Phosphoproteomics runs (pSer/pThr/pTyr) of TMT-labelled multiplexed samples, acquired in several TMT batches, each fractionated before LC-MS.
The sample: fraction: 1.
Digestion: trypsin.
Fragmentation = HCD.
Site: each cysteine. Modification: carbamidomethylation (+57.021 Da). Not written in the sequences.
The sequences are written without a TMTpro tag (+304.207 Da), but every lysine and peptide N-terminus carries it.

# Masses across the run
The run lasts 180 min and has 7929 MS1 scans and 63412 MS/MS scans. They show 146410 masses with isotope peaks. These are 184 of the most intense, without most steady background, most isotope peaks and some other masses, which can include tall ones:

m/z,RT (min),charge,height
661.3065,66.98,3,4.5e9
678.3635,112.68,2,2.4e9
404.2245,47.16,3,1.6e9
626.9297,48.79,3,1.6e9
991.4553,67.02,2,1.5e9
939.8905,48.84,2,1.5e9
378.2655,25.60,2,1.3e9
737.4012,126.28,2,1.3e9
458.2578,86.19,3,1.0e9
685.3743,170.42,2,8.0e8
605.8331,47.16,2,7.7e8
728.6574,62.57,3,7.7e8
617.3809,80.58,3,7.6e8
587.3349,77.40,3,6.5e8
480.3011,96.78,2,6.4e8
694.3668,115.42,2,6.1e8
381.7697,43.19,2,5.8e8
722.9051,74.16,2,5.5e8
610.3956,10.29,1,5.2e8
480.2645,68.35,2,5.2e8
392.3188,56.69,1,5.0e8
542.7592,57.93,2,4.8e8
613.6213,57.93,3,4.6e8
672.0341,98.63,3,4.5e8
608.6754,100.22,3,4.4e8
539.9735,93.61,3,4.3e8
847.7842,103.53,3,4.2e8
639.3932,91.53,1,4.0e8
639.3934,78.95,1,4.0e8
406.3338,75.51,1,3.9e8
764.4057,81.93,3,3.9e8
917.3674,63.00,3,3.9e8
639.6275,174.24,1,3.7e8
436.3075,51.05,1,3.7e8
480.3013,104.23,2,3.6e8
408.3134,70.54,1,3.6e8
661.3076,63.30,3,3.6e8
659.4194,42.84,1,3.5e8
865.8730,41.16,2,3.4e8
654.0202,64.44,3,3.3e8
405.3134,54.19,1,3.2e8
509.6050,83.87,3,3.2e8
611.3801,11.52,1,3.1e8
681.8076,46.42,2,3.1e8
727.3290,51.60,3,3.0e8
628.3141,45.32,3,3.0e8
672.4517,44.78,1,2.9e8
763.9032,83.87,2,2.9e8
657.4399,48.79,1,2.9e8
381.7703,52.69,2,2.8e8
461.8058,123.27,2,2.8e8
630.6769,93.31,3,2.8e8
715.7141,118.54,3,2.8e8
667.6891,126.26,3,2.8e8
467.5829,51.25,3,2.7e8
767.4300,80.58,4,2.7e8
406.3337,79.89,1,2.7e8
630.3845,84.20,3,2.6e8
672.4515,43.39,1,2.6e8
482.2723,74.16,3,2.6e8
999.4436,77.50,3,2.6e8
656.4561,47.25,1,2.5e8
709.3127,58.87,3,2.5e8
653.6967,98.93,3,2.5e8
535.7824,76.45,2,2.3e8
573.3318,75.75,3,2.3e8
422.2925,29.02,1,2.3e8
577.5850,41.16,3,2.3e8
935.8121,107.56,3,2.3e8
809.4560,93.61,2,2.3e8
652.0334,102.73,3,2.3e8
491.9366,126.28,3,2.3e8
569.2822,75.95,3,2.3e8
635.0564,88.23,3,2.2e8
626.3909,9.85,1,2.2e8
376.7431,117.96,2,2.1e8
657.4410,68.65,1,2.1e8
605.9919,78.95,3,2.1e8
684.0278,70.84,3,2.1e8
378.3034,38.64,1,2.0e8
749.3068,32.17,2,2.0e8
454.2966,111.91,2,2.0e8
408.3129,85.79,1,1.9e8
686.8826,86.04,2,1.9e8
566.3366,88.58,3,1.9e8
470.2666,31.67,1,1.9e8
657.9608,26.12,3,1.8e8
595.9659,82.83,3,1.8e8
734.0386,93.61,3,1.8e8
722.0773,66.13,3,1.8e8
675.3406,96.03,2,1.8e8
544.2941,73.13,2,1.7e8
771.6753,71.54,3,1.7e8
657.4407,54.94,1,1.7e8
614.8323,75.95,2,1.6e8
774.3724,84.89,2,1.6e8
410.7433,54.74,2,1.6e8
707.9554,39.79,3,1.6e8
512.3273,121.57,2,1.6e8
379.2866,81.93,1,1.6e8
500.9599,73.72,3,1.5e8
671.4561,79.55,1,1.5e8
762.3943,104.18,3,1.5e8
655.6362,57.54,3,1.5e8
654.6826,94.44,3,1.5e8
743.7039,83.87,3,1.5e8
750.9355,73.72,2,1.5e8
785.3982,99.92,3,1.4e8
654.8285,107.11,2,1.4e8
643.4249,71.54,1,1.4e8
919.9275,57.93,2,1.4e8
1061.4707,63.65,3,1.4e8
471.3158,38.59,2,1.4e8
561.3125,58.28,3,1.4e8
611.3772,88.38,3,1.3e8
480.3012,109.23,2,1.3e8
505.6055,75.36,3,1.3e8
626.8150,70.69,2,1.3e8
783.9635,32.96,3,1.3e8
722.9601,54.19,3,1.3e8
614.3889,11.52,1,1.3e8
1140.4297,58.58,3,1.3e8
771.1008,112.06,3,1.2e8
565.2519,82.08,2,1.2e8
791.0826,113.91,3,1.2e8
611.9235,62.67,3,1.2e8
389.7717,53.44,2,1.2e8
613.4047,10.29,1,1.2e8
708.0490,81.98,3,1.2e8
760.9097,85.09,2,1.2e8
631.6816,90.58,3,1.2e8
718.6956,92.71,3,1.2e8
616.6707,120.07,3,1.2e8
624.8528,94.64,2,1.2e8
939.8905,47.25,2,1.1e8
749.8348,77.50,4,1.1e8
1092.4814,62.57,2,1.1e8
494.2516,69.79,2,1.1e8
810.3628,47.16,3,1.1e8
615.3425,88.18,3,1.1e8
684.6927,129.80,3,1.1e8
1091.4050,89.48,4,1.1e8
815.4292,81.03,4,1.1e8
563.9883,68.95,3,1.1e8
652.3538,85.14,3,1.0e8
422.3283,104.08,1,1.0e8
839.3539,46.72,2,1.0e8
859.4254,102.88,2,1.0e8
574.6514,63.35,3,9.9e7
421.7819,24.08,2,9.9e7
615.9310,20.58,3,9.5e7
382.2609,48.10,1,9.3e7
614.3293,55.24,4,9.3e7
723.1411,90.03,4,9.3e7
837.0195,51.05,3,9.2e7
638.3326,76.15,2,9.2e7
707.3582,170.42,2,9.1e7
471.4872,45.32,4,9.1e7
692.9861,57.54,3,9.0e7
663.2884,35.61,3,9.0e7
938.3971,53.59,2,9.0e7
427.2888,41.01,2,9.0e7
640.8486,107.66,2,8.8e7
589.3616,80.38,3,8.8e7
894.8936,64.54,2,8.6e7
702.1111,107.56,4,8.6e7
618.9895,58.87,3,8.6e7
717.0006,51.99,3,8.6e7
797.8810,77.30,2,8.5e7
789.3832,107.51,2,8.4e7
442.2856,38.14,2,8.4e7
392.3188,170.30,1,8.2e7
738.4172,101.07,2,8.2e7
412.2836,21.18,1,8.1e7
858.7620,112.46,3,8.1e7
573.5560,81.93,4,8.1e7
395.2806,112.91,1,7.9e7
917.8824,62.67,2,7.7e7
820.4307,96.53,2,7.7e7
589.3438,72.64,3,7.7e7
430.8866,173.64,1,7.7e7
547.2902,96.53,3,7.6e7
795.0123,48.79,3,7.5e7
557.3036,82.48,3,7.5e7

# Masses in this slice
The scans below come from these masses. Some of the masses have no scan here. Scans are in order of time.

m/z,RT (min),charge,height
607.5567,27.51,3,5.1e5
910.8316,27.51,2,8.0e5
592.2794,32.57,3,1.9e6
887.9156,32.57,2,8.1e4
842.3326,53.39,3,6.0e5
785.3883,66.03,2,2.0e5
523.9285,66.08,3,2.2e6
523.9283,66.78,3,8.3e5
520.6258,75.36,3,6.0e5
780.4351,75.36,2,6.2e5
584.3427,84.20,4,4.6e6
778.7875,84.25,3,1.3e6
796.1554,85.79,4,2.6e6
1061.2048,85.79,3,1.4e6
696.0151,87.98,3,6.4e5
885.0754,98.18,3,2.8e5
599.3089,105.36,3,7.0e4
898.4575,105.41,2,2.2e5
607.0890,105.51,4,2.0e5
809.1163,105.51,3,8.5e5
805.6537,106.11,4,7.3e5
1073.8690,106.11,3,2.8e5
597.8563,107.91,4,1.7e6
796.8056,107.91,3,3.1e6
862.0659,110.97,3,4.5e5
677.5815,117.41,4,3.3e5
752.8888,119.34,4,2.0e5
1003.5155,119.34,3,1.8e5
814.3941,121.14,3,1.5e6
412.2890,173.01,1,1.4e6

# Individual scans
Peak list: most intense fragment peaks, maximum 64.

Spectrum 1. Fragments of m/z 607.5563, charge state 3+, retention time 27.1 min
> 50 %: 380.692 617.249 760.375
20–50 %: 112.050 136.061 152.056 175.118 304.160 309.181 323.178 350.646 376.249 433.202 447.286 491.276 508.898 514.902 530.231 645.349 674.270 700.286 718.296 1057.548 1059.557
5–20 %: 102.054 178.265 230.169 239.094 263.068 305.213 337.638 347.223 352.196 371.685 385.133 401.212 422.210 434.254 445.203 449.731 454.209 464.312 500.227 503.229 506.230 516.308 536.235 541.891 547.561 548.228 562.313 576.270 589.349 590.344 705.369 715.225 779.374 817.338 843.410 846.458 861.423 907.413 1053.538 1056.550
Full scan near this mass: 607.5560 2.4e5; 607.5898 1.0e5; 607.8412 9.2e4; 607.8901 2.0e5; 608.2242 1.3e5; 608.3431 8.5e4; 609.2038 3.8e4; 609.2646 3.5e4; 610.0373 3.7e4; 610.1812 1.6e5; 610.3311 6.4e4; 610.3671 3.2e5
Suggested sequence: AAS(ph)EDM(ox)TS(ph)DEER
Assignment confidence: 98%
Peak identities:
- 102.054: immonium E
- 175.118: y1
- 304.160: y2
- 305.213: cleaved tag
- 376.249: b1
- 433.202: y3
- 447.286: b2
- 516.308: b3-H3PO4
- 548.228: y4
- 617.249: y5-H3PO4
- 645.349: b4-H3PO4
- 715.225: y5
- 718.296: y6-H3PO4
- 760.375: b5-H3PO4
- 907.413: b6-H3PO4

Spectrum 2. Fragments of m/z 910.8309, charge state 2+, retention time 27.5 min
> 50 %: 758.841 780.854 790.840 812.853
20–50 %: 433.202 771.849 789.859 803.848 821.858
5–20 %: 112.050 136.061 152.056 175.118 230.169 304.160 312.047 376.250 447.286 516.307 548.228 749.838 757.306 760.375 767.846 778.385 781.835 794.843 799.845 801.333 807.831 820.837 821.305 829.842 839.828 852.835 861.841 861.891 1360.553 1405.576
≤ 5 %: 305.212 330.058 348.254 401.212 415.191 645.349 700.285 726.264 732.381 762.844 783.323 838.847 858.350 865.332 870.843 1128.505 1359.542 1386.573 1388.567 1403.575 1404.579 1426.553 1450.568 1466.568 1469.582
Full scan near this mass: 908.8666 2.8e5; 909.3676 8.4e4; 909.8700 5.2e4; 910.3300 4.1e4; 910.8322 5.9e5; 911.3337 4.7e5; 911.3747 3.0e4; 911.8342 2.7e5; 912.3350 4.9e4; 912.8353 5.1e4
Same neutral mass as scan 1, at another charge and at about the same time. Recurring here: that scan's b1, b2, y1, y2, y3 and y4.
Suggested sequence: AAS(ph)EDM(ox)TS(ph)DEER
Assignment confidence: 65%
Could also be: AAS(ph)EDM(ox)T(ph)SDEER (35%)
Peak identities (first sequence):
- 175.118: y1
- 304.160: y2
- 305.212: cleaved tag
- 348.254: a1
- 376.250: b1
- 415.191: y3-H2O
- 433.202: y3
- 447.286: b2
- 516.307: b3-H3PO4
- 548.228: y4
- 645.349: b4-H3PO4
- 760.375: b5-H3PO4
- 858.350: b5
- 861.841: precursor-H3PO4++
- 865.332: y7-H3PO4

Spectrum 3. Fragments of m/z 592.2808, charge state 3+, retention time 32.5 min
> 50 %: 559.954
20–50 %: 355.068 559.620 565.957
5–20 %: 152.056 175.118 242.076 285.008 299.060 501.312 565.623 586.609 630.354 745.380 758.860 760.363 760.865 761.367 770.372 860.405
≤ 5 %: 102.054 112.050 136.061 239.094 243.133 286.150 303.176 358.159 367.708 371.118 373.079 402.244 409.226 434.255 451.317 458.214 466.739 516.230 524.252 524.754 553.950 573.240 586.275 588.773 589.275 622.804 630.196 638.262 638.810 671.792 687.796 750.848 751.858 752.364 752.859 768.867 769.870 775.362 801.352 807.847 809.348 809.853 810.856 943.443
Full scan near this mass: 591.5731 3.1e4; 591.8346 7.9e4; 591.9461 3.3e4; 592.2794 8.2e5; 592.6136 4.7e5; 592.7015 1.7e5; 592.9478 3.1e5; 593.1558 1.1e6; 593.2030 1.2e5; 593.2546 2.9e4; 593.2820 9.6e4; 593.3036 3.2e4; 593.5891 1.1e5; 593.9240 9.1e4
Suggested sequence: EGSRT(ph)DDEVVQR
Assignment confidence: 90%
Could also be: EGS(ph)RTDDEVVQR (10%)
Peak identities (first sequence):
- 102.054: immonium E
- 175.118: y1
- 286.150: y2-NH3
- 303.176: y2
- 367.708: b4++
- 402.244: y3
- 409.226: b5-H3PO4++
- 434.255: b1
- 458.214: b5++
- 466.739: b6-H3PO4++
- 501.312: y4
- 524.252: b7-H3PO4++
- 559.620: precursor-H3PO4+++
- 573.240: b7++
- 586.275: precursor-H2O+++
- 588.773: b8-H3PO4++
- 589.275: b8-H3PO4++ M+1
- 630.354: y5
- 745.380: y6
- 860.405: y7
- 943.443: y8-H3PO4

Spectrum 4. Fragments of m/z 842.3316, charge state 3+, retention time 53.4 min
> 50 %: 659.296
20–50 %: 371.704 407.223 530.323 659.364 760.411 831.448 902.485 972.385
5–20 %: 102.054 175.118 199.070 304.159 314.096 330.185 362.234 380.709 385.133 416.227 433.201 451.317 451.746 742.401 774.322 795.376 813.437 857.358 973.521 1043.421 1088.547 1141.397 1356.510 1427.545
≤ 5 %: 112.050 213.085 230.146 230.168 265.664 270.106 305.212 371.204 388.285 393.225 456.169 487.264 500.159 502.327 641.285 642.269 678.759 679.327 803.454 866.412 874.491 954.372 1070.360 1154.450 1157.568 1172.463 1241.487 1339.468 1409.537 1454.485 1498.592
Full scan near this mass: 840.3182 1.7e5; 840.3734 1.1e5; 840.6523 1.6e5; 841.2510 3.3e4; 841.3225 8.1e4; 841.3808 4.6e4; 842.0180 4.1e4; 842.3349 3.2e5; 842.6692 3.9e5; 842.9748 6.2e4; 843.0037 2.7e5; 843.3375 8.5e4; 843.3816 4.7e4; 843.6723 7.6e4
Suggested sequence: GPAETAAADS(ph)EADT(ph)DPEEER
Assignment confidence: 99%
Peak identities:
- 102.054: immonium E
- 175.118: y1
- 213.085: int. DP
- 304.159: y2
- 305.212: cleaved tag
- 362.234: b1
- 433.201: y3
- 502.327: a3
- 530.323: b3
- 641.285: y5-H2O
- 642.269: y5-NH3
- 659.296: y5
- 659.364: b4
- 742.401: b5-H2O
- 760.411: b5
- 774.322: y6
- 803.454: a6
- 813.437: b6-H2O
- 831.448: b6
- 857.358: y7-H3PO4
- 874.491: a7
- 902.485: b7
- 972.385: y8-H3PO4
- 973.521: b8
- 1043.421: y9-H3PO4
- 1070.360: y8
- 1088.547: b9
- 1141.397: y9
- 1157.568: b10-H3PO4
- 1172.463: y10-H3PO4
- 1339.468: y11-H3PO4
- 1454.485: y12-H3PO4

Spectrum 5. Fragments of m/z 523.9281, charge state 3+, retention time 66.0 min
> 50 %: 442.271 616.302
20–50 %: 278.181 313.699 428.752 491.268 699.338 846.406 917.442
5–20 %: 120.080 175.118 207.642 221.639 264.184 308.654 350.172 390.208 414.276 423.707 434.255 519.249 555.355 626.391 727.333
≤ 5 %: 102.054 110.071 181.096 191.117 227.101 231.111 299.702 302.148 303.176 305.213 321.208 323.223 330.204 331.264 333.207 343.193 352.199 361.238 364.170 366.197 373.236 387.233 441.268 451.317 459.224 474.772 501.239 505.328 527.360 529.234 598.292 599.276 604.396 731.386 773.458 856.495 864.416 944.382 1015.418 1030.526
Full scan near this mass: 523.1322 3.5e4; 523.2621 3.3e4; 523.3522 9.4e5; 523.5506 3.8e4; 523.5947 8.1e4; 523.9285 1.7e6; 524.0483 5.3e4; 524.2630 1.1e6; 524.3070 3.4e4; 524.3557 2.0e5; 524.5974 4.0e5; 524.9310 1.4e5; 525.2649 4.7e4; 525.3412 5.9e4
Suggested sequence: HIAFT(ph)PESQR
Assignment confidence: 99%
Peak identities:
- 102.054: immonium E
- 110.071: immonium H
- 120.080: immonium F
- 175.118: y1
- 221.639: b1++
- 227.101: int. PE
- 278.181: b2++
- 303.176: y2
- 305.213: cleaved tag
- 308.654: y5++
- 313.699: b3++
- 350.172: y6-H3PO4++
- 387.233: b4++
- 390.208: y3
- 414.276: a1
- 423.707: y7-H3PO4++
- 428.752: b5-H3PO4++
- 442.271: b1
- 459.224: y8-H3PO4++
- 491.268: precursor-H3PO4+++
- 501.239: y4-H2O
- 519.249: y4
- 527.360: a2
- 555.355: b2
- 598.292: y5-H2O
- 599.276: y5-NH3
- 616.302: y5
- 626.391: b3
- 699.338: y6-H3PO4
- 773.458: b4
- 846.406: y7-H3PO4
- 856.495: b5-H3PO4
- 917.442: y8-H3PO4
- 944.382: y7
- 1015.418: y8
- 1030.526: y9-H3PO4

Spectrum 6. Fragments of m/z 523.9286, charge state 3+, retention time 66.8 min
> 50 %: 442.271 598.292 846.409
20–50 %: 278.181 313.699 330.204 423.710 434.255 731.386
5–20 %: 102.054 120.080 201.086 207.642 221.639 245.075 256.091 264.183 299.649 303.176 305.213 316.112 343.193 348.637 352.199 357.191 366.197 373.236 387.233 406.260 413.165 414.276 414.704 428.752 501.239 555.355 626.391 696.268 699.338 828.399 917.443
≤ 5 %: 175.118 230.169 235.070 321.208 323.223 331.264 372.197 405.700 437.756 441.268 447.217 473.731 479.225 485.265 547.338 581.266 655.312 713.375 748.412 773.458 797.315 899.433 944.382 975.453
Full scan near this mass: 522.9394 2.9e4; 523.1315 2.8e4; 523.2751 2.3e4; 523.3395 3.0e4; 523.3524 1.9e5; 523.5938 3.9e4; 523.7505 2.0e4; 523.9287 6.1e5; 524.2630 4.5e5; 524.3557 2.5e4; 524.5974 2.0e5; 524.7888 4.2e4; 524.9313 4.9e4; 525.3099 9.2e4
The same precursor as scan 5. A modification may sit on another residue here, which would move the fragments between the two sites. The peaks in common include that scan's b2++, b3, b3++, b4, b4++, y1, y2 and y7.
Suggested sequence: HIAFTPES(ph)QR
Assignment confidence: 98%
Peak identities:
- 102.054: immonium E
- 120.080: immonium F
- 175.118: y1
- 221.639: b1++
- 278.181: b2++
- 299.649: y5-H3PO4++
- 303.176: y2
- 305.213: cleaved tag
- 313.699: b3++
- 348.637: y5++
- 372.197: y3-H3PO4
- 387.233: b4++
- 414.276: a1
- 423.710: y7-H3PO4++
- 428.752: b5-H2O++
- 437.756: b5++
- 442.271: b1
- 501.239: y4-H3PO4
- 555.355: b2
- 598.292: y5-H3PO4
- 626.391: b3
- 696.268: y5
- 699.338: y6-H3PO4
- 773.458: b4
- 797.315: y6
- 846.409: y7-H3PO4
- 917.443: y8-H3PO4
- 944.382: y7

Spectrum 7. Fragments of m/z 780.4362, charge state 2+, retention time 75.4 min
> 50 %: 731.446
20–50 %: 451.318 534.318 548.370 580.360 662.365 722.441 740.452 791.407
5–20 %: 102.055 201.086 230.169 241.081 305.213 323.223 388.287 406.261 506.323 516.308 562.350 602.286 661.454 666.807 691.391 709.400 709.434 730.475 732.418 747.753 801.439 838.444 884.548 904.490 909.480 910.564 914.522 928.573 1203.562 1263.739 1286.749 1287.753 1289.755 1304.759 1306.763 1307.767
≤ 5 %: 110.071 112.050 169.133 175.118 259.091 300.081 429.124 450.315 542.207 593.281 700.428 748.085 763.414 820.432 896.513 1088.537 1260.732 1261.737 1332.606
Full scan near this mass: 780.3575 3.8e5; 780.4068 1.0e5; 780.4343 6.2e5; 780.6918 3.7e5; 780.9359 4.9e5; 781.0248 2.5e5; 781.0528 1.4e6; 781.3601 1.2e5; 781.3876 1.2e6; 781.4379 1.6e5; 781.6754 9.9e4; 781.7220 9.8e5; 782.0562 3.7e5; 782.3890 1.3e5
Suggested sequence: TQPTS(ph)LPK
Assignment confidence: 99%
Peak identities:
- 305.213: cleaved tag
- 406.261: b1
- 451.318: y1
- 506.323: a2
- 516.308: b2-H2O
- 534.318: b2
- 548.370: y2
- 661.454: y3
- 730.475: y4-H3PO4
- 731.446: precursor-H3PO4++
- 732.418: b4
- 801.439: b5-H3PO4
- 914.522: b6-H3PO4
- 928.573: y6-H3PO4

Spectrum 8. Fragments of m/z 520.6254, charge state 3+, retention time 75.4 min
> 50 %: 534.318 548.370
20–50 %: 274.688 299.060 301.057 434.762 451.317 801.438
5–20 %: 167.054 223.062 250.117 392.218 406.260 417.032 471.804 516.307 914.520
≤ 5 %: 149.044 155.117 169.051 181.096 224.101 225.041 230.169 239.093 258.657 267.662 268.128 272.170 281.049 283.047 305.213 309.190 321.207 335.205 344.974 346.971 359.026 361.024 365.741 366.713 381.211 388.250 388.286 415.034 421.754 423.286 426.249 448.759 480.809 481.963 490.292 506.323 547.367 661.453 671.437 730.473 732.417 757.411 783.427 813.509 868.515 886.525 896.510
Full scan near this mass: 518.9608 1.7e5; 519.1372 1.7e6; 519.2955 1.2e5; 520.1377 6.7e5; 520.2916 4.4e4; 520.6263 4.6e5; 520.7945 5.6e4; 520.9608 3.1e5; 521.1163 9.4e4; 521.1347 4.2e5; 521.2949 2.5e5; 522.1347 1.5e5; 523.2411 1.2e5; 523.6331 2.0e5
Same neutral mass as scan 7, at another charge and at about the same time. Shared peaks include scan 7's b1, b2, b4, y1, y2 and y3.
Suggested sequence: TQPTS(ph)LPK
Assignment confidence: 99%
Peak identities:
- 274.688: y2++
- 305.213: cleaved tag
- 365.741: y4-H3PO4++
- 406.260: b1
- 451.317: y1
- 506.323: a2
- 516.307: b2-H2O
- 534.318: b2
- 548.370: y2
- 661.453: y3
- 730.473: y4-H3PO4
- 732.417: b4
- 801.438: b5-H3PO4
- 914.520: b6-H3PO4

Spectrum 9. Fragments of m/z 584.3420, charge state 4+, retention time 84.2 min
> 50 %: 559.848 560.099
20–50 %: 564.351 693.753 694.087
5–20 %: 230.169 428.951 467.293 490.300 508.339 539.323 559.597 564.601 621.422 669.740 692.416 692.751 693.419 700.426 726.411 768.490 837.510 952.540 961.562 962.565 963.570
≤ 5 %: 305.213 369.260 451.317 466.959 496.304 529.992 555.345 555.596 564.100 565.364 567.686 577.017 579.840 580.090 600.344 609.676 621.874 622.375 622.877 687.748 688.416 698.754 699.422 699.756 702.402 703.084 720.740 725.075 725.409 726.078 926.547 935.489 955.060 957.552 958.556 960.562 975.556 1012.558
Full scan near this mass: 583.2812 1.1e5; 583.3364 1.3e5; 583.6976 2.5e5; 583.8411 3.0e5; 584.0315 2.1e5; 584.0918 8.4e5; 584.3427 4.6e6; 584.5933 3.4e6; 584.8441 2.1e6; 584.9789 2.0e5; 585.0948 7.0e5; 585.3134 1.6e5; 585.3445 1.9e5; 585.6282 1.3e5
Suggested sequence: KKDDS(ph)FLGK
Assignment confidence: 99%
Peak identities:
- 305.213: cleaved tag
- 369.260: b1++
- 428.951: b3+++
- 451.317: y1
- 467.293: b4+++
- 508.339: y2
- 559.848: precursor-H3PO4++++
- 560.099: precursor-H3PO4++++ M+1
- 579.840: precursor-H2O++++
- 580.090: precursor-NH3++++
- 609.676: b7+++
- 621.422: y3
- 768.490: y4
- 837.510: y5-H3PO4
- 935.489: y5
- 952.540: y6-H3PO4

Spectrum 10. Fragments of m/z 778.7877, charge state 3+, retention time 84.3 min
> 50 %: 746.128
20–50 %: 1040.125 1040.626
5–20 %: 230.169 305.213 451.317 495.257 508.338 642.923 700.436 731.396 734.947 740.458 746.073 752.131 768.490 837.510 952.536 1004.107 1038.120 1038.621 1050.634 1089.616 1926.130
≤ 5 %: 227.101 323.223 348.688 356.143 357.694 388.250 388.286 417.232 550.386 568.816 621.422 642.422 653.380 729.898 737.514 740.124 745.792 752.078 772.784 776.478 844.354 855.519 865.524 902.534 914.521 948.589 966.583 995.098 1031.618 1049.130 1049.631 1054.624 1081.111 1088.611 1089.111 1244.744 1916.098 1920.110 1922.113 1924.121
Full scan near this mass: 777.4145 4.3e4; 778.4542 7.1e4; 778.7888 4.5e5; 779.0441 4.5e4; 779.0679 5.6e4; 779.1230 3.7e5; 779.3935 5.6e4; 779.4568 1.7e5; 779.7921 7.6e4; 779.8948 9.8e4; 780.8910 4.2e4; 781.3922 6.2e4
Same neutral mass as scan 9, in a different charge state and at about the same time. Shared peaks include that scan's y1, y2, y3 and y4.
Suggested sequence: KKDDS(ph)FLGK
Assignment confidence: 99%
Peak identities:
- 305.213: cleaved tag
- 451.317: y1
- 508.338: y2
- 621.422: y3
- 642.923: b3++
- 700.436: b4++
- 734.947: b5-H3PO4++
- 737.514: b1
- 746.128: precursor-H3PO4+++
- 768.490: y4
- 772.784: precursor-H2O+++
- 837.510: y5-H3PO4
- 952.536: y6-H3PO4

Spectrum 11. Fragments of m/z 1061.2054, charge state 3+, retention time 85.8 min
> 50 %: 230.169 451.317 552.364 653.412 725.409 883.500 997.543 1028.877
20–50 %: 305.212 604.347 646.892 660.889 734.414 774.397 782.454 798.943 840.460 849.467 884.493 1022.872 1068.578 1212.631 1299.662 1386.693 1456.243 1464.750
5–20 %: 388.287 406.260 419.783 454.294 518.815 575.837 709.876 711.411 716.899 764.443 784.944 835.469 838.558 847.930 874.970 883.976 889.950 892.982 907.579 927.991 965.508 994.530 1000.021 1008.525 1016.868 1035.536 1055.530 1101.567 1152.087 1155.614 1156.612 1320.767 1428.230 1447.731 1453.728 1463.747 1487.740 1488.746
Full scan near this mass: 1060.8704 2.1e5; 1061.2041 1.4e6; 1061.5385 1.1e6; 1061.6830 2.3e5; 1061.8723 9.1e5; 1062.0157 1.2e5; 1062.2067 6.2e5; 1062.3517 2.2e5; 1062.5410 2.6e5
Suggested sequence: TKS(ph)ENGLEFTSSGSANTETTK
Assignment confidence: 99%
Peak identities:
- 305.212: cleaved tag
- 406.260: b1
- 419.783: b2++
- 451.317: y1
- 454.294: b3-H3PO4++
- 518.815: b4-H3PO4++
- 552.364: y2
- 575.837: b5-H3PO4++
- 604.347: b6-H3PO4++
- 653.412: y3
- 660.889: b7-H3PO4++
- 709.876: b7++
- 725.409: b8-H3PO4++
- 764.443: y4-H2O
- 774.397: b8++
- 782.454: y4
- 798.943: b9-H3PO4++
- 838.558: b2
- 847.930: b9++
- 849.467: b10-H3PO4++
- 883.500: y5
- 892.982: b11-H3PO4++
- 907.579: b3-H3PO4
- 997.543: y6
- 1008.525: b14-H3PO4++
- 1055.530: precursor-NH3+++
- 1068.578: y7
- 1155.614: y8
- 1156.612: y8 M+1
- 1212.631: y9
- 1299.662: y10
- 1320.767: b7-H3PO4
- 1386.693: y11
- 1487.740: y12
- 1488.746: y12 M+1

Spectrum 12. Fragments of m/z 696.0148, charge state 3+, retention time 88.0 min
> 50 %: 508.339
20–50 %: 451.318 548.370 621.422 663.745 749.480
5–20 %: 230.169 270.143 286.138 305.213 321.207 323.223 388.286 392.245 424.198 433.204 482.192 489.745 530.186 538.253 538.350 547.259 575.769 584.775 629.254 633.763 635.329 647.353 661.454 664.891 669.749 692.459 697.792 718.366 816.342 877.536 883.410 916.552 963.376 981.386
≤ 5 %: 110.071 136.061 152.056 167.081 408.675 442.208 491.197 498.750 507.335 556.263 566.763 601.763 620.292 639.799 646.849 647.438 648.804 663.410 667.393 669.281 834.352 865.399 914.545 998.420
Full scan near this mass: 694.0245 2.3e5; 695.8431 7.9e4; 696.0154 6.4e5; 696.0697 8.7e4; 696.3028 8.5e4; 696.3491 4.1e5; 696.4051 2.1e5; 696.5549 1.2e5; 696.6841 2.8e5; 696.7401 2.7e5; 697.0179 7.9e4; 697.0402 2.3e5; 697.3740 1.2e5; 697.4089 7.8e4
Suggested sequence: SSS(ph)STM(ox)LDGAGALGK
Assignment confidence: 50%
Could also be: SS(ph)SSTM(ox)LDGAGALGK (35%); SSSS(ph)TM(ox)LDGAGALGK (15%)
Peak identities (first sequence):
- 286.138: int. LDG
- 305.213: cleaved tag
- 392.245: b1
- 451.318: y1
- 508.339: y2
- 621.422: y3
- 635.329: b4-H3PO4
- 692.459: y4
- 749.480: y5
- 816.342: b5-H2O
- 834.352: b5
- 877.536: y7
- 883.410: b6-H3PO4
- 963.376: b6-H2O
- 981.386: b6

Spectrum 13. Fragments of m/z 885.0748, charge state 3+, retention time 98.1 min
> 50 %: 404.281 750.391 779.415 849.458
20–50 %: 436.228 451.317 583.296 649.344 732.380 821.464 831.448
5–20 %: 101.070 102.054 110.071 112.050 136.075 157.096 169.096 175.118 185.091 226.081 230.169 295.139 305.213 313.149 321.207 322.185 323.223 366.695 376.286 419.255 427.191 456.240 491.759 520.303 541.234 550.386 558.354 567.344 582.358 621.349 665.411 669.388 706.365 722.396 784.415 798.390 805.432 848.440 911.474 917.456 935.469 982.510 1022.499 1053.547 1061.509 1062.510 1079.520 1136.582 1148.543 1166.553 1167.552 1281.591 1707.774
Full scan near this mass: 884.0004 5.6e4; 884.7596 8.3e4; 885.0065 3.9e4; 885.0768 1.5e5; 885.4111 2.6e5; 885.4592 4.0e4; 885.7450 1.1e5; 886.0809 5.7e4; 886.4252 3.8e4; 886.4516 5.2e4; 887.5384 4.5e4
Suggested sequence: NTETVPSQNNSGSSS(ph)PVFNFR
Assignment confidence: 95%
Peak identities:
- 101.070: immonium Q
- 102.054: immonium E
- 157.096: int. PS-CO
- 175.118: y1
- 185.091: int. PS
- 295.139: int. PSQ-H2O
- 305.213: cleaved tag
- 313.149: int. PSQ
- 322.185: y2
- 419.255: b1
- 427.191: int. PSQN
- 436.228: y3
- 520.303: b2
- 541.234: int. PSQNN
- 583.296: y4
- 621.349: a3
- 649.344: b3
- 722.396: a4
- 732.380: b4-H2O
- 750.391: b4
- 779.415: y6
- 821.464: a5
- 831.448: b5-H2O
- 848.440: y7-H3PO4
- 849.458: b5
- 935.469: y8-H3PO4
- 1022.499: y9-H3PO4
- 1079.520: y10-H3PO4
- 1166.553: y11-H3PO4
- 1167.552: y11-H3PO4 M+1

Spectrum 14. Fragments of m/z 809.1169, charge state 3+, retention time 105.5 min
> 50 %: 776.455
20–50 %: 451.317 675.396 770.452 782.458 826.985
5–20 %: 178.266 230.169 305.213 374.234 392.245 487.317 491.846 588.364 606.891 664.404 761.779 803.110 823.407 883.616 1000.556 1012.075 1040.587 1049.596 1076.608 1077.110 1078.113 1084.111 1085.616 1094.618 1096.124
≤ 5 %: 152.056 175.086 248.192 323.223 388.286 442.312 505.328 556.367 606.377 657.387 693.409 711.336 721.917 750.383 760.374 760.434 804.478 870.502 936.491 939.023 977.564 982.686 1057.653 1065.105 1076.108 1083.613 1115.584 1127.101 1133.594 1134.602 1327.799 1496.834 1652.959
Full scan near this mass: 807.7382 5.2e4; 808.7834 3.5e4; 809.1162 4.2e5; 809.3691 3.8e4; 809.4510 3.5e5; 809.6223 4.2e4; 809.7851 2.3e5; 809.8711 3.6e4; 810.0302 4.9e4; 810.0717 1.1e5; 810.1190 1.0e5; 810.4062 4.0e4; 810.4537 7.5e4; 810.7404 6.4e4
Suggested sequence: SLTS(ph)PLDDTEVKK
Assignment confidence: 95%
Peak identities:
- 305.213: cleaved tag
- 392.245: b1
- 442.312: y2++
- 451.317: y1
- 487.317: b2-H2O
- 491.846: y3++
- 505.328: b2
- 556.367: y4++
- 588.364: b3-H2O
- 606.377: b3
- 606.891: y5++
- 664.404: y6++
- 675.396: b4-H3PO4
- 721.917: y7++
- 776.455: precursor-H3PO4+++
- 803.110: precursor-H2O+++
- 826.985: y9++
- 883.616: y2
- 939.023: b12-H3PO4++
- 982.686: y3
- 1000.556: b7-H3PO4
- 1115.584: b8-H3PO4
- 1327.799: y6
- 1652.959: y9

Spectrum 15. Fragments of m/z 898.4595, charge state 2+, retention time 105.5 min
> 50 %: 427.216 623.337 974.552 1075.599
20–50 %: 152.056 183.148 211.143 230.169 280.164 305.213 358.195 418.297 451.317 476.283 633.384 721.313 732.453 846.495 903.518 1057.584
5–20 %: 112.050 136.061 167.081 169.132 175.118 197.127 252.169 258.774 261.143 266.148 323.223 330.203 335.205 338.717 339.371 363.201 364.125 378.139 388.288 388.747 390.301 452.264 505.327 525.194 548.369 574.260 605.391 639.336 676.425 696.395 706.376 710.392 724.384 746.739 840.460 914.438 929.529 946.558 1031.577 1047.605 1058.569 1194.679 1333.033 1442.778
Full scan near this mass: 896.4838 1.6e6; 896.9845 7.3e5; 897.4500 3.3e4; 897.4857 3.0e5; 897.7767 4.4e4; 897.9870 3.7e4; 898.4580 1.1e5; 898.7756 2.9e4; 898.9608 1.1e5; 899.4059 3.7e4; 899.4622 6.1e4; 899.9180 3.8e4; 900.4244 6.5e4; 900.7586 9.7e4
Suggested sequence: LSQVNGATPVS(ph)PIE
Assignment confidence: 99%
Peak identities:
- 169.132: int. PV-CO
- 183.148: int. PI-CO
- 197.127: int. PV
- 211.143: int. PI
- 261.143: y2
- 305.213: cleaved tag
- 358.195: y3
- 364.125: int. PVS(ph)
- 378.139: int. S(ph)PI
- 390.301: a1
- 418.297: b1
- 427.216: y4-H3PO4
- 505.327: b2
- 525.194: y4
- 574.260: int. PVS(ph)PI
- 605.391: a3
- 623.337: y6-H3PO4
- 633.384: b3
- 721.313: y6
- 724.384: y7-H3PO4
- 732.453: b4
- 846.495: b5
- 903.518: b6
- 946.558: a7
- 974.552: b7
- 1047.605: a8
- 1057.584: b8-H2O
- 1058.569: b8-NH3
- 1075.599: b8

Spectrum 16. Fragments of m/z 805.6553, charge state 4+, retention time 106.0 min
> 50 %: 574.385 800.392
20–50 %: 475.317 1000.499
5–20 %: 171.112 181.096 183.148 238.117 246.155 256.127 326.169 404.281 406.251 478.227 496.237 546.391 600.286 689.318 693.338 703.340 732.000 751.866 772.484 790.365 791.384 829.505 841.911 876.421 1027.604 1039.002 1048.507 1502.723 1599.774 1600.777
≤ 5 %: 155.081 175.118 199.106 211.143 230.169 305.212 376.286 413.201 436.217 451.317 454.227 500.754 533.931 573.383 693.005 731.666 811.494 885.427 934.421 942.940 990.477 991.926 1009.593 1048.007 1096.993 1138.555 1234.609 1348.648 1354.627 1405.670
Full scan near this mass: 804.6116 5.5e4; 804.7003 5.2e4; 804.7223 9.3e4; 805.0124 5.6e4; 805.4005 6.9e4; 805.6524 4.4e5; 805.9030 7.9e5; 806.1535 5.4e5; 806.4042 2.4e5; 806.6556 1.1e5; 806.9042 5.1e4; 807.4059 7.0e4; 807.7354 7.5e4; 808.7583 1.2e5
Suggested sequence: VAVPTGPTPLDST(ph)PPGGGPHPLTGQEEAR
Assignment confidence: 95%
Could also be: VAVPTGPTPLDS(ph)TPPGGGPHPLTGQEEAR (5%)
Peak identities (first sequence):
- 155.081: int. GP
- 171.112: int. AV
- 175.118: y1
- 181.096: int. PT-H2O
- 183.148: int. PL-CO
- 199.106: int. PT
- 211.143: int. PL
- 238.117: int. PTG-H2O
- 246.155: y2
- 256.127: int. PTG
- 305.212: cleaved tag
- 326.169: int. PLD
- 376.286: a1
- 404.281: b1
- 413.201: int. PLDS
- 454.227: int. PTGPT
- 475.317: b2
- 500.754: y9++
- 533.931: y16+++
- 546.391: a3
- 574.385: b3
- 689.318: y6
- 703.340: y14++
- 731.666: y21+++
- 732.000: y21+++ M+1
- 751.866: y15++
- 772.484: b5
- 790.365: y7
- 791.384: y16-H2O++
- 800.392: y16++
- 811.494: b6-H2O
- 829.505: b6
- 841.911: y17-H3PO4++
- 934.421: y18++
- 942.940: y19-H3PO4++
- 991.926: y19++
- 1000.499: y9
- 1009.593: b8-H2O
- 1027.604: b8
- 1048.007: y21-H3PO4++
- 1048.507: y21-H3PO4++ M+1
- 1096.993: y21++
- 1234.609: y11
- 1348.648: y13
- 1405.670: y14
- 1502.723: y15
- 1599.774: y16
- 1600.777: y16 M+1

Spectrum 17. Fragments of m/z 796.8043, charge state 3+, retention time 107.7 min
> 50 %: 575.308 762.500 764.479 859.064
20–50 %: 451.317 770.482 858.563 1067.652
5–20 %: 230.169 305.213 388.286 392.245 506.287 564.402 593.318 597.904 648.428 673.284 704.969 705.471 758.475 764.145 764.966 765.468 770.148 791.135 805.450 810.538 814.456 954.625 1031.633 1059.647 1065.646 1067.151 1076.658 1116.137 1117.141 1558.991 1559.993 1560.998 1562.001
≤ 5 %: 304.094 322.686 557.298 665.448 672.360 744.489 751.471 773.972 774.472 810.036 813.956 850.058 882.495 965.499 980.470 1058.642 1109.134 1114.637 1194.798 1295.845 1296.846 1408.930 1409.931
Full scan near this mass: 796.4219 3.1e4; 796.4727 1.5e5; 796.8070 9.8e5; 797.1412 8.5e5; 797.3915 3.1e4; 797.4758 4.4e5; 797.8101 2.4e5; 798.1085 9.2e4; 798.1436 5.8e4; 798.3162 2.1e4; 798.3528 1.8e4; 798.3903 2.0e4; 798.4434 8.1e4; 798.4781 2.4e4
Suggested sequence: SNS(ph)PPILTKPTLK
Assignment confidence: 99%
Peak identities:
- 305.213: cleaved tag
- 392.245: b1
- 451.317: y1
- 506.287: b2
- 564.402: y2
- 575.308: b3-H3PO4
- 597.904: y5++
- 648.428: y6++
- 665.448: y3
- 672.360: b4-H3PO4
- 673.284: b3
- 704.969: y7++
- 705.471: y7++ M+1
- 744.489: y4-H2O
- 762.500: y4
- 764.145: precursor-H3PO4+++
- 764.966: b9-H3PO4++
- 765.468: b9-H3PO4++ M+1
- 791.135: precursor-NH3+++
- 810.036: y9++
- 810.538: y9++ M+1
- 813.956: b9++
- 814.456: b9++ M+1
- 850.058: y10-NH3++
- 858.563: y10++
- 882.495: b6-H3PO4
- 954.625: int. PPILTK
- 980.470: b6
- 1194.798: y5
- 1295.845: y6
- 1296.846: y6 M+1
- 1408.930: y7
- 1409.931: y7 M+1

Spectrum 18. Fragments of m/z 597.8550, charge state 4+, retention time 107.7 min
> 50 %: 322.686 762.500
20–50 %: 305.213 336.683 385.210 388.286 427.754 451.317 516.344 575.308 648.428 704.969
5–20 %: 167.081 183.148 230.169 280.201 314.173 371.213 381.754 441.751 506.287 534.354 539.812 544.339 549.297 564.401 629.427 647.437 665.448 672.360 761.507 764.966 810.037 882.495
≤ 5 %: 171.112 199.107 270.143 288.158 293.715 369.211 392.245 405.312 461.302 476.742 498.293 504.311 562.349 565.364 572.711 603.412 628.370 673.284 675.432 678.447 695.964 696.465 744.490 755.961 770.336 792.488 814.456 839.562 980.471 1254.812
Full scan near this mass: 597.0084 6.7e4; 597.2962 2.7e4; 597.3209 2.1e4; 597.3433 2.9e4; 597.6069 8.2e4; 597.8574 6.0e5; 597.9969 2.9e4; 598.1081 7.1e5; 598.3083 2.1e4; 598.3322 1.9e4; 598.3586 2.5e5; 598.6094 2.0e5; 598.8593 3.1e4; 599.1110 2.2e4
The same neutral mass as scan 17, in a different charge state and at about the same time. Shared peaks include that scan's b6, y1, y2, y3, y4, y6++, y7++ and y9++.
Suggested sequence: SNS(ph)PPILTKPTLK
Assignment confidence: 99%
Peak identities:
- 171.112: int. PT-CO
- 199.107: int. PT
- 305.213: cleaved tag
- 381.754: y4++
- 392.245: b1
- 451.317: y1
- 506.287: b2
- 516.344: int. TK-H2O
- 534.354: int. TK
- 564.401: y2
- 572.711: y10+++
- 575.308: b3-H3PO4
- 628.370: y11+++
- 647.437: y3-H2O
- 648.428: y6++
- 665.448: y3
- 672.360: b4-H3PO4
- 673.284: b3
- 695.964: y7-H2O++
- 696.465: y7-H2O++ M+1
- 704.969: y7++
- 744.490: y4-H2O
- 761.507: y8++
- 762.500: y4
- 764.966: b9-H3PO4++
- 770.336: b4
- 810.037: y9++
- 882.495: b6-H3PO4
- 980.471: b6

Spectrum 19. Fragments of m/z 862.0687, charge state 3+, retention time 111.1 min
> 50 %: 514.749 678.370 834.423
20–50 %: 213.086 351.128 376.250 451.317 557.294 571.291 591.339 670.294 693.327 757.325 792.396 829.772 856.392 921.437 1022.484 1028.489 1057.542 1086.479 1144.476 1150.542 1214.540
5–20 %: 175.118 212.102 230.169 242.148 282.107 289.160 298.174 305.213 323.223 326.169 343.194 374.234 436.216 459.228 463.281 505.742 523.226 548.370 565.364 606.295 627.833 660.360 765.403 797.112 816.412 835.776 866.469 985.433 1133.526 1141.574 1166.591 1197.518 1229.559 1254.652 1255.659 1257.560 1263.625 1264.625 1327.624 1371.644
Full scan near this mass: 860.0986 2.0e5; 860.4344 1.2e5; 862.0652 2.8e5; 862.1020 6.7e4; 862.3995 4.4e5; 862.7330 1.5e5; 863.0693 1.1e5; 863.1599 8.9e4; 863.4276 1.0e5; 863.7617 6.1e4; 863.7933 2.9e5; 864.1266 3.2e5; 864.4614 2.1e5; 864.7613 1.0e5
Suggested sequence: ASQSSS(ph)PDILQTEVSFSM(ox)GGR
Assignment confidence: 98%
Peak identities:
- 175.118: y1
- 289.160: y3
- 305.213: cleaved tag
- 326.169: int. PDI
- 343.194: int. LQT
- 376.250: b1
- 459.228: y5-CH4SO
- 463.281: b2
- 523.226: y5
- 591.339: b3
- 606.295: y6-CH4SO
- 660.360: b4-H2O
- 670.294: y6
- 678.370: b4
- 693.327: y7-CH4SO
- 757.325: y7
- 765.403: b5
- 792.396: y8-CH4SO
- 834.423: b6-H3PO4
- 856.392: y8
- 921.437: y9-CH4SO
- 985.433: y9
- 1022.484: y10-CH4SO
- 1086.479: y10
- 1144.476: b8
- 1150.542: y11-CH4SO
- 1197.518: y11-NH3
- 1214.540: y11
- 1229.559: a9
- 1257.560: b9
- 1263.625: y12-CH4SO
- 1264.625: y12-CH4SO M+1
- 1327.624: y12

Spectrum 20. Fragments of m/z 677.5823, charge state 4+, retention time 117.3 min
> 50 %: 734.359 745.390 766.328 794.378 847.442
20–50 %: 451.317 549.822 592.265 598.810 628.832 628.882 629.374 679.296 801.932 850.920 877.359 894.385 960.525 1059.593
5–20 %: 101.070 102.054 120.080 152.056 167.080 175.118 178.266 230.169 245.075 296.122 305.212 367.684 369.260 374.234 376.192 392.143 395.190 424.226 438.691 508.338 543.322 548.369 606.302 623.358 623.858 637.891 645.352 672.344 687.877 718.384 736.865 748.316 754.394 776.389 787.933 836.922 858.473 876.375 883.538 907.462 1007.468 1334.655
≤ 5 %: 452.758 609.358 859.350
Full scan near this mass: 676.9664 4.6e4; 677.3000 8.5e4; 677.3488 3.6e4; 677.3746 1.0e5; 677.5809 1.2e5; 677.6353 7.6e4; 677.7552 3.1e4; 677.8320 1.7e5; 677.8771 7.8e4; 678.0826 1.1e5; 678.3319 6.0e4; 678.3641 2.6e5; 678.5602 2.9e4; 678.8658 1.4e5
Suggested sequence: KS(ph)YEFEDLLQSSSENSR
Assignment confidence: 99%
Peak identities:
- 101.070: immonium Q
- 102.054: immonium E
- 120.080: immonium F
- 175.118: y1
- 245.075: int. ED
- 305.212: cleaved tag
- 369.260: b1++
- 376.192: y3
- 392.143: int. FED
- 438.691: y8-H2O++
- 452.758: b2++
- 549.822: b4-H3PO4++
- 592.265: y5
- 598.810: b4++
- 623.358: b5-H3PO4++
- 623.858: b5-H3PO4++ M+1
- 672.344: b5++
- 679.296: y6
- 687.877: b6-H3PO4++
- 736.865: b6++
- 745.390: b7-H3PO4++
- 748.316: y7-H2O
- 766.328: y7
- 794.378: b7++
- 801.932: b8-H3PO4++
- 850.920: b8++
- 858.473: b9-H3PO4++
- 876.375: y8-H2O
- 877.359: y8-NH3
- 894.385: y8
- 907.462: b9++
- 1007.468: y9

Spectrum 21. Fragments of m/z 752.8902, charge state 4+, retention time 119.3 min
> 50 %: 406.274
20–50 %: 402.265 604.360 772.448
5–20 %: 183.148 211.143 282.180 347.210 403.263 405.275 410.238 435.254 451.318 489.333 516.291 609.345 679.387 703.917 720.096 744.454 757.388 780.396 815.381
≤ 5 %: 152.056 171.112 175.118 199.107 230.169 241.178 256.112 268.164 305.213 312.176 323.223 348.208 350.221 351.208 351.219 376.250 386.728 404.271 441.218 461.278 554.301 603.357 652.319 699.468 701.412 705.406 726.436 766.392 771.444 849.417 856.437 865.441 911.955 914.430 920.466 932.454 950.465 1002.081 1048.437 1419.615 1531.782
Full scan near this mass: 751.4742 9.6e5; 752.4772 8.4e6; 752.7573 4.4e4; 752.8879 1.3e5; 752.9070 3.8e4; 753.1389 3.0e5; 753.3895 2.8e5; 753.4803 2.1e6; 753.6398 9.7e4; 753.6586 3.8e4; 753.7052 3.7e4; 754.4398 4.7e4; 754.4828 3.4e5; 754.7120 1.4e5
Suggested sequence: ALDPAPLAQPTPLGSVQTS(ph)PELEHR
Assignment confidence: 95%
Peak identities:
- 175.118: y1
- 268.164: int. PLG
- 282.180: int. APL
- 305.213: cleaved tag
- 312.176: y2
- 376.250: b1
- 410.238: int. PLAQ
- 441.218: y3
- 489.333: b2
- 554.301: y4
- 604.360: b3
- 701.412: b4
- 744.454: a5
- 766.392: y14-H3PO4++
- 772.448: b5
- 780.396: y6
- 815.381: y14++
- 849.417: y7-H3PO4
- 865.441: y16-H3PO4++
- 914.430: y16++
- 950.465: y8-H3PO4
- 1048.437: y8
- 1419.615: y12
- 1531.782: y14-H3PO4

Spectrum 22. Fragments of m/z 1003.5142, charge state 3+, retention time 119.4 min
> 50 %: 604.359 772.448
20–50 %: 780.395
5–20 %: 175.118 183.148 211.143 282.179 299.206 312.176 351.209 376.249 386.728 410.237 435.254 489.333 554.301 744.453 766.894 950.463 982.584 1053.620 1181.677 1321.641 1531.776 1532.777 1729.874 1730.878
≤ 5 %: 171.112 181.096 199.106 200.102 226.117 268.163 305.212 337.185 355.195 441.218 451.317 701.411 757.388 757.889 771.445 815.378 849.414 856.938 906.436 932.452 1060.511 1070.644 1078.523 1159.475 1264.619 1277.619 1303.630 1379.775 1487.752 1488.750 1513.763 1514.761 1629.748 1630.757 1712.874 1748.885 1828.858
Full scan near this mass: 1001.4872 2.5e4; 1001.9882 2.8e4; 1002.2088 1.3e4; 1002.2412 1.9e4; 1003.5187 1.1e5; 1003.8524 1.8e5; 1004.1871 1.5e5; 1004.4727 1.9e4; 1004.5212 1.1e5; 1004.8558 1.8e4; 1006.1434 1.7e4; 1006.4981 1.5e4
The same neutral mass as scan 21, in a different charge state and at about the same time. Recurring here: that scan's b4, b5, y1, y2, y3, y4, y6 and y14++.
Suggested sequence: ALDPAPLAQPTPLGSVQTS(ph)PELEHR
Assignment confidence: 95%
Peak identities:
- 171.112: int. LG
- 175.118: y1
- 181.096: int. PT-H2O
- 183.148: int. PL-CO
- 199.106: int. PT
- 200.102: int. AQ
- 211.143: int. PL
- 226.117: int. QP
- 268.163: int. PLG
- 282.179: int. APL
- 305.212: cleaved tag
- 312.176: y2
- 355.195: int. PLGS
- 376.249: b1
- 410.237: int. PLAQ
- 441.218: y3
- 489.333: b2
- 554.301: y4
- 604.359: b3
- 701.411: b4
- 744.453: a5
- 772.448: b5
- 780.395: y6
- 815.378: y14++
- 849.414: y7-H3PO4
- 950.463: y8-H3PO4
- 982.584: b7
- 1053.620: b8
- 1078.523: y9-H3PO4
- 1159.475: y9-NH3
- 1181.677: b9
- 1264.619: y11-H3PO4
- 1321.641: y12-H3PO4
- 1379.775: b11
- 1531.776: y14-H3PO4
- 1532.777: y14-H3PO4 M+1
- 1629.748: y14
- 1630.757: y14 M+1
- 1729.874: y16-H3PO4
- 1730.878: y16-H3PO4 M+1

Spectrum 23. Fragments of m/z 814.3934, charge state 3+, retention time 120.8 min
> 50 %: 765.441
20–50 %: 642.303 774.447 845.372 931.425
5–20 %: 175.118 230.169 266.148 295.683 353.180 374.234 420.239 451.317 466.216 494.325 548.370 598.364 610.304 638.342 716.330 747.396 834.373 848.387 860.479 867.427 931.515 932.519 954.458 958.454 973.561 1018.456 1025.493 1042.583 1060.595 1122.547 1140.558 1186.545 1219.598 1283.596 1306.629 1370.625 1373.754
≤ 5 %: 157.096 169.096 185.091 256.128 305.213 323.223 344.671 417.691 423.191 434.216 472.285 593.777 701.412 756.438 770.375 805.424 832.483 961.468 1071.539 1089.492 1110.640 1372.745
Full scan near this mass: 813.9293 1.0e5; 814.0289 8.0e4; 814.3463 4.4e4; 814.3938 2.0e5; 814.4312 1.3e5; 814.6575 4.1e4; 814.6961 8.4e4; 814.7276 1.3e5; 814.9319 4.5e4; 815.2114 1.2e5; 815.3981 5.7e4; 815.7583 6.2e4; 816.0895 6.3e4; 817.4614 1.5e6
Suggested sequence: S(ph)PFEIISPPASPPEM(ox)TGQR
Assignment confidence: 99%
Peak identities:
- 175.118: y1
- 256.128: int. PAS
- 266.148: int. PPA
- 305.213: cleaved tag
- 353.180: int. SPPA
- 417.691: y7++
- 434.216: y8-CH4SO++
- 466.216: y8++
- 593.777: y11++
- 610.304: y12-CH4SO++
- 642.303: y12++
- 716.330: b3
- 747.396: b4-H3PO4
- 770.375: y7-CH4SO
- 834.373: y7
- 845.372: b4
- 860.479: b5-H3PO4
- 867.427: y8-CH4SO
- 931.425: y8
- 954.458: y9-CH4SO
- 958.454: b5
- 973.561: b6-H3PO4
- 1018.456: y9
- 1025.493: y10-CH4SO
- 1060.595: b7-H3PO4
- 1071.539: b6
- 1089.492: y10
- 1122.547: y11-CH4SO
- 1140.558: b7-H2O
- 1186.545: y11
- 1219.598: y12-CH4SO
- 1283.596: y12
- 1306.629: y13-CH4SO
- 1370.625: y13

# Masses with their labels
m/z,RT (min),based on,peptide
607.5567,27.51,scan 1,AAS(ph)EDM(ox)TS(ph)DEER
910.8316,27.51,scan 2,AAS(ph)EDM(ox)TS(ph)DEER (site uncertain)
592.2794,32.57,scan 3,EGSRT(ph)DDEVVQR (site uncertain)
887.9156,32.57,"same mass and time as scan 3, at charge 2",EGSRT(ph)DDEVVQR (site uncertain)
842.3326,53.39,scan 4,GPAETAAADS(ph)EADT(ph)DPEEER
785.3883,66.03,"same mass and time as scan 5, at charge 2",HIAFT(ph)PESQR
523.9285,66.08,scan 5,HIAFT(ph)PESQR
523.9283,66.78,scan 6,HIAFTPES(ph)QR
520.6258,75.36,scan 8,TQPTS(ph)LPK
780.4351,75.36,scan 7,TQPTS(ph)LPK
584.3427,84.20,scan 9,KKDDS(ph)FLGK
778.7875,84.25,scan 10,KKDDS(ph)FLGK
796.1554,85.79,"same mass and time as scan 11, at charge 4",TKS(ph)ENGLEFTSSGSANTETTK
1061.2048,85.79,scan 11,TKS(ph)ENGLEFTSSGSANTETTK
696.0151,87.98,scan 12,SSS(ph)STM(ox)LDGAGALGK (site uncertain)
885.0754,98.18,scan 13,NTETVPSQNNSGSSS(ph)PVFNFR
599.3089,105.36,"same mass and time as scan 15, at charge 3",LSQVNGATPVS(ph)PIE
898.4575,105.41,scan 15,LSQVNGATPVS(ph)PIE
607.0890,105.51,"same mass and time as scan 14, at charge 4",SLTS(ph)PLDDTEVKK
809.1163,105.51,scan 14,SLTS(ph)PLDDTEVKK
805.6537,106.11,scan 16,VAVPTGPTPLDST(ph)PPGGGPHPLTGQEEAR (site uncertain)
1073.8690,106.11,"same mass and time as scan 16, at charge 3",VAVPTGPTPLDST(ph)PPGGGPHPLTGQEEAR (site uncertain)
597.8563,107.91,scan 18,SNS(ph)PPILTKPTLK
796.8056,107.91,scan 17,SNS(ph)PPILTKPTLK
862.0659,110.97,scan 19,ASQSSS(ph)PDILQTEVSFSM(ox)GGR
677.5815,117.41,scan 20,KS(ph)YEFEDLLQSSSENSR
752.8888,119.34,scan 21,ALDPAPLAQPTPLGSVQTS(ph)PELEHR
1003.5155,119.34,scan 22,ALDPAPLAQPTPLGSVQTS(ph)PELEHR
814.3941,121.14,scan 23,S(ph)PFEIISPPASPPEM(ox)TGQR
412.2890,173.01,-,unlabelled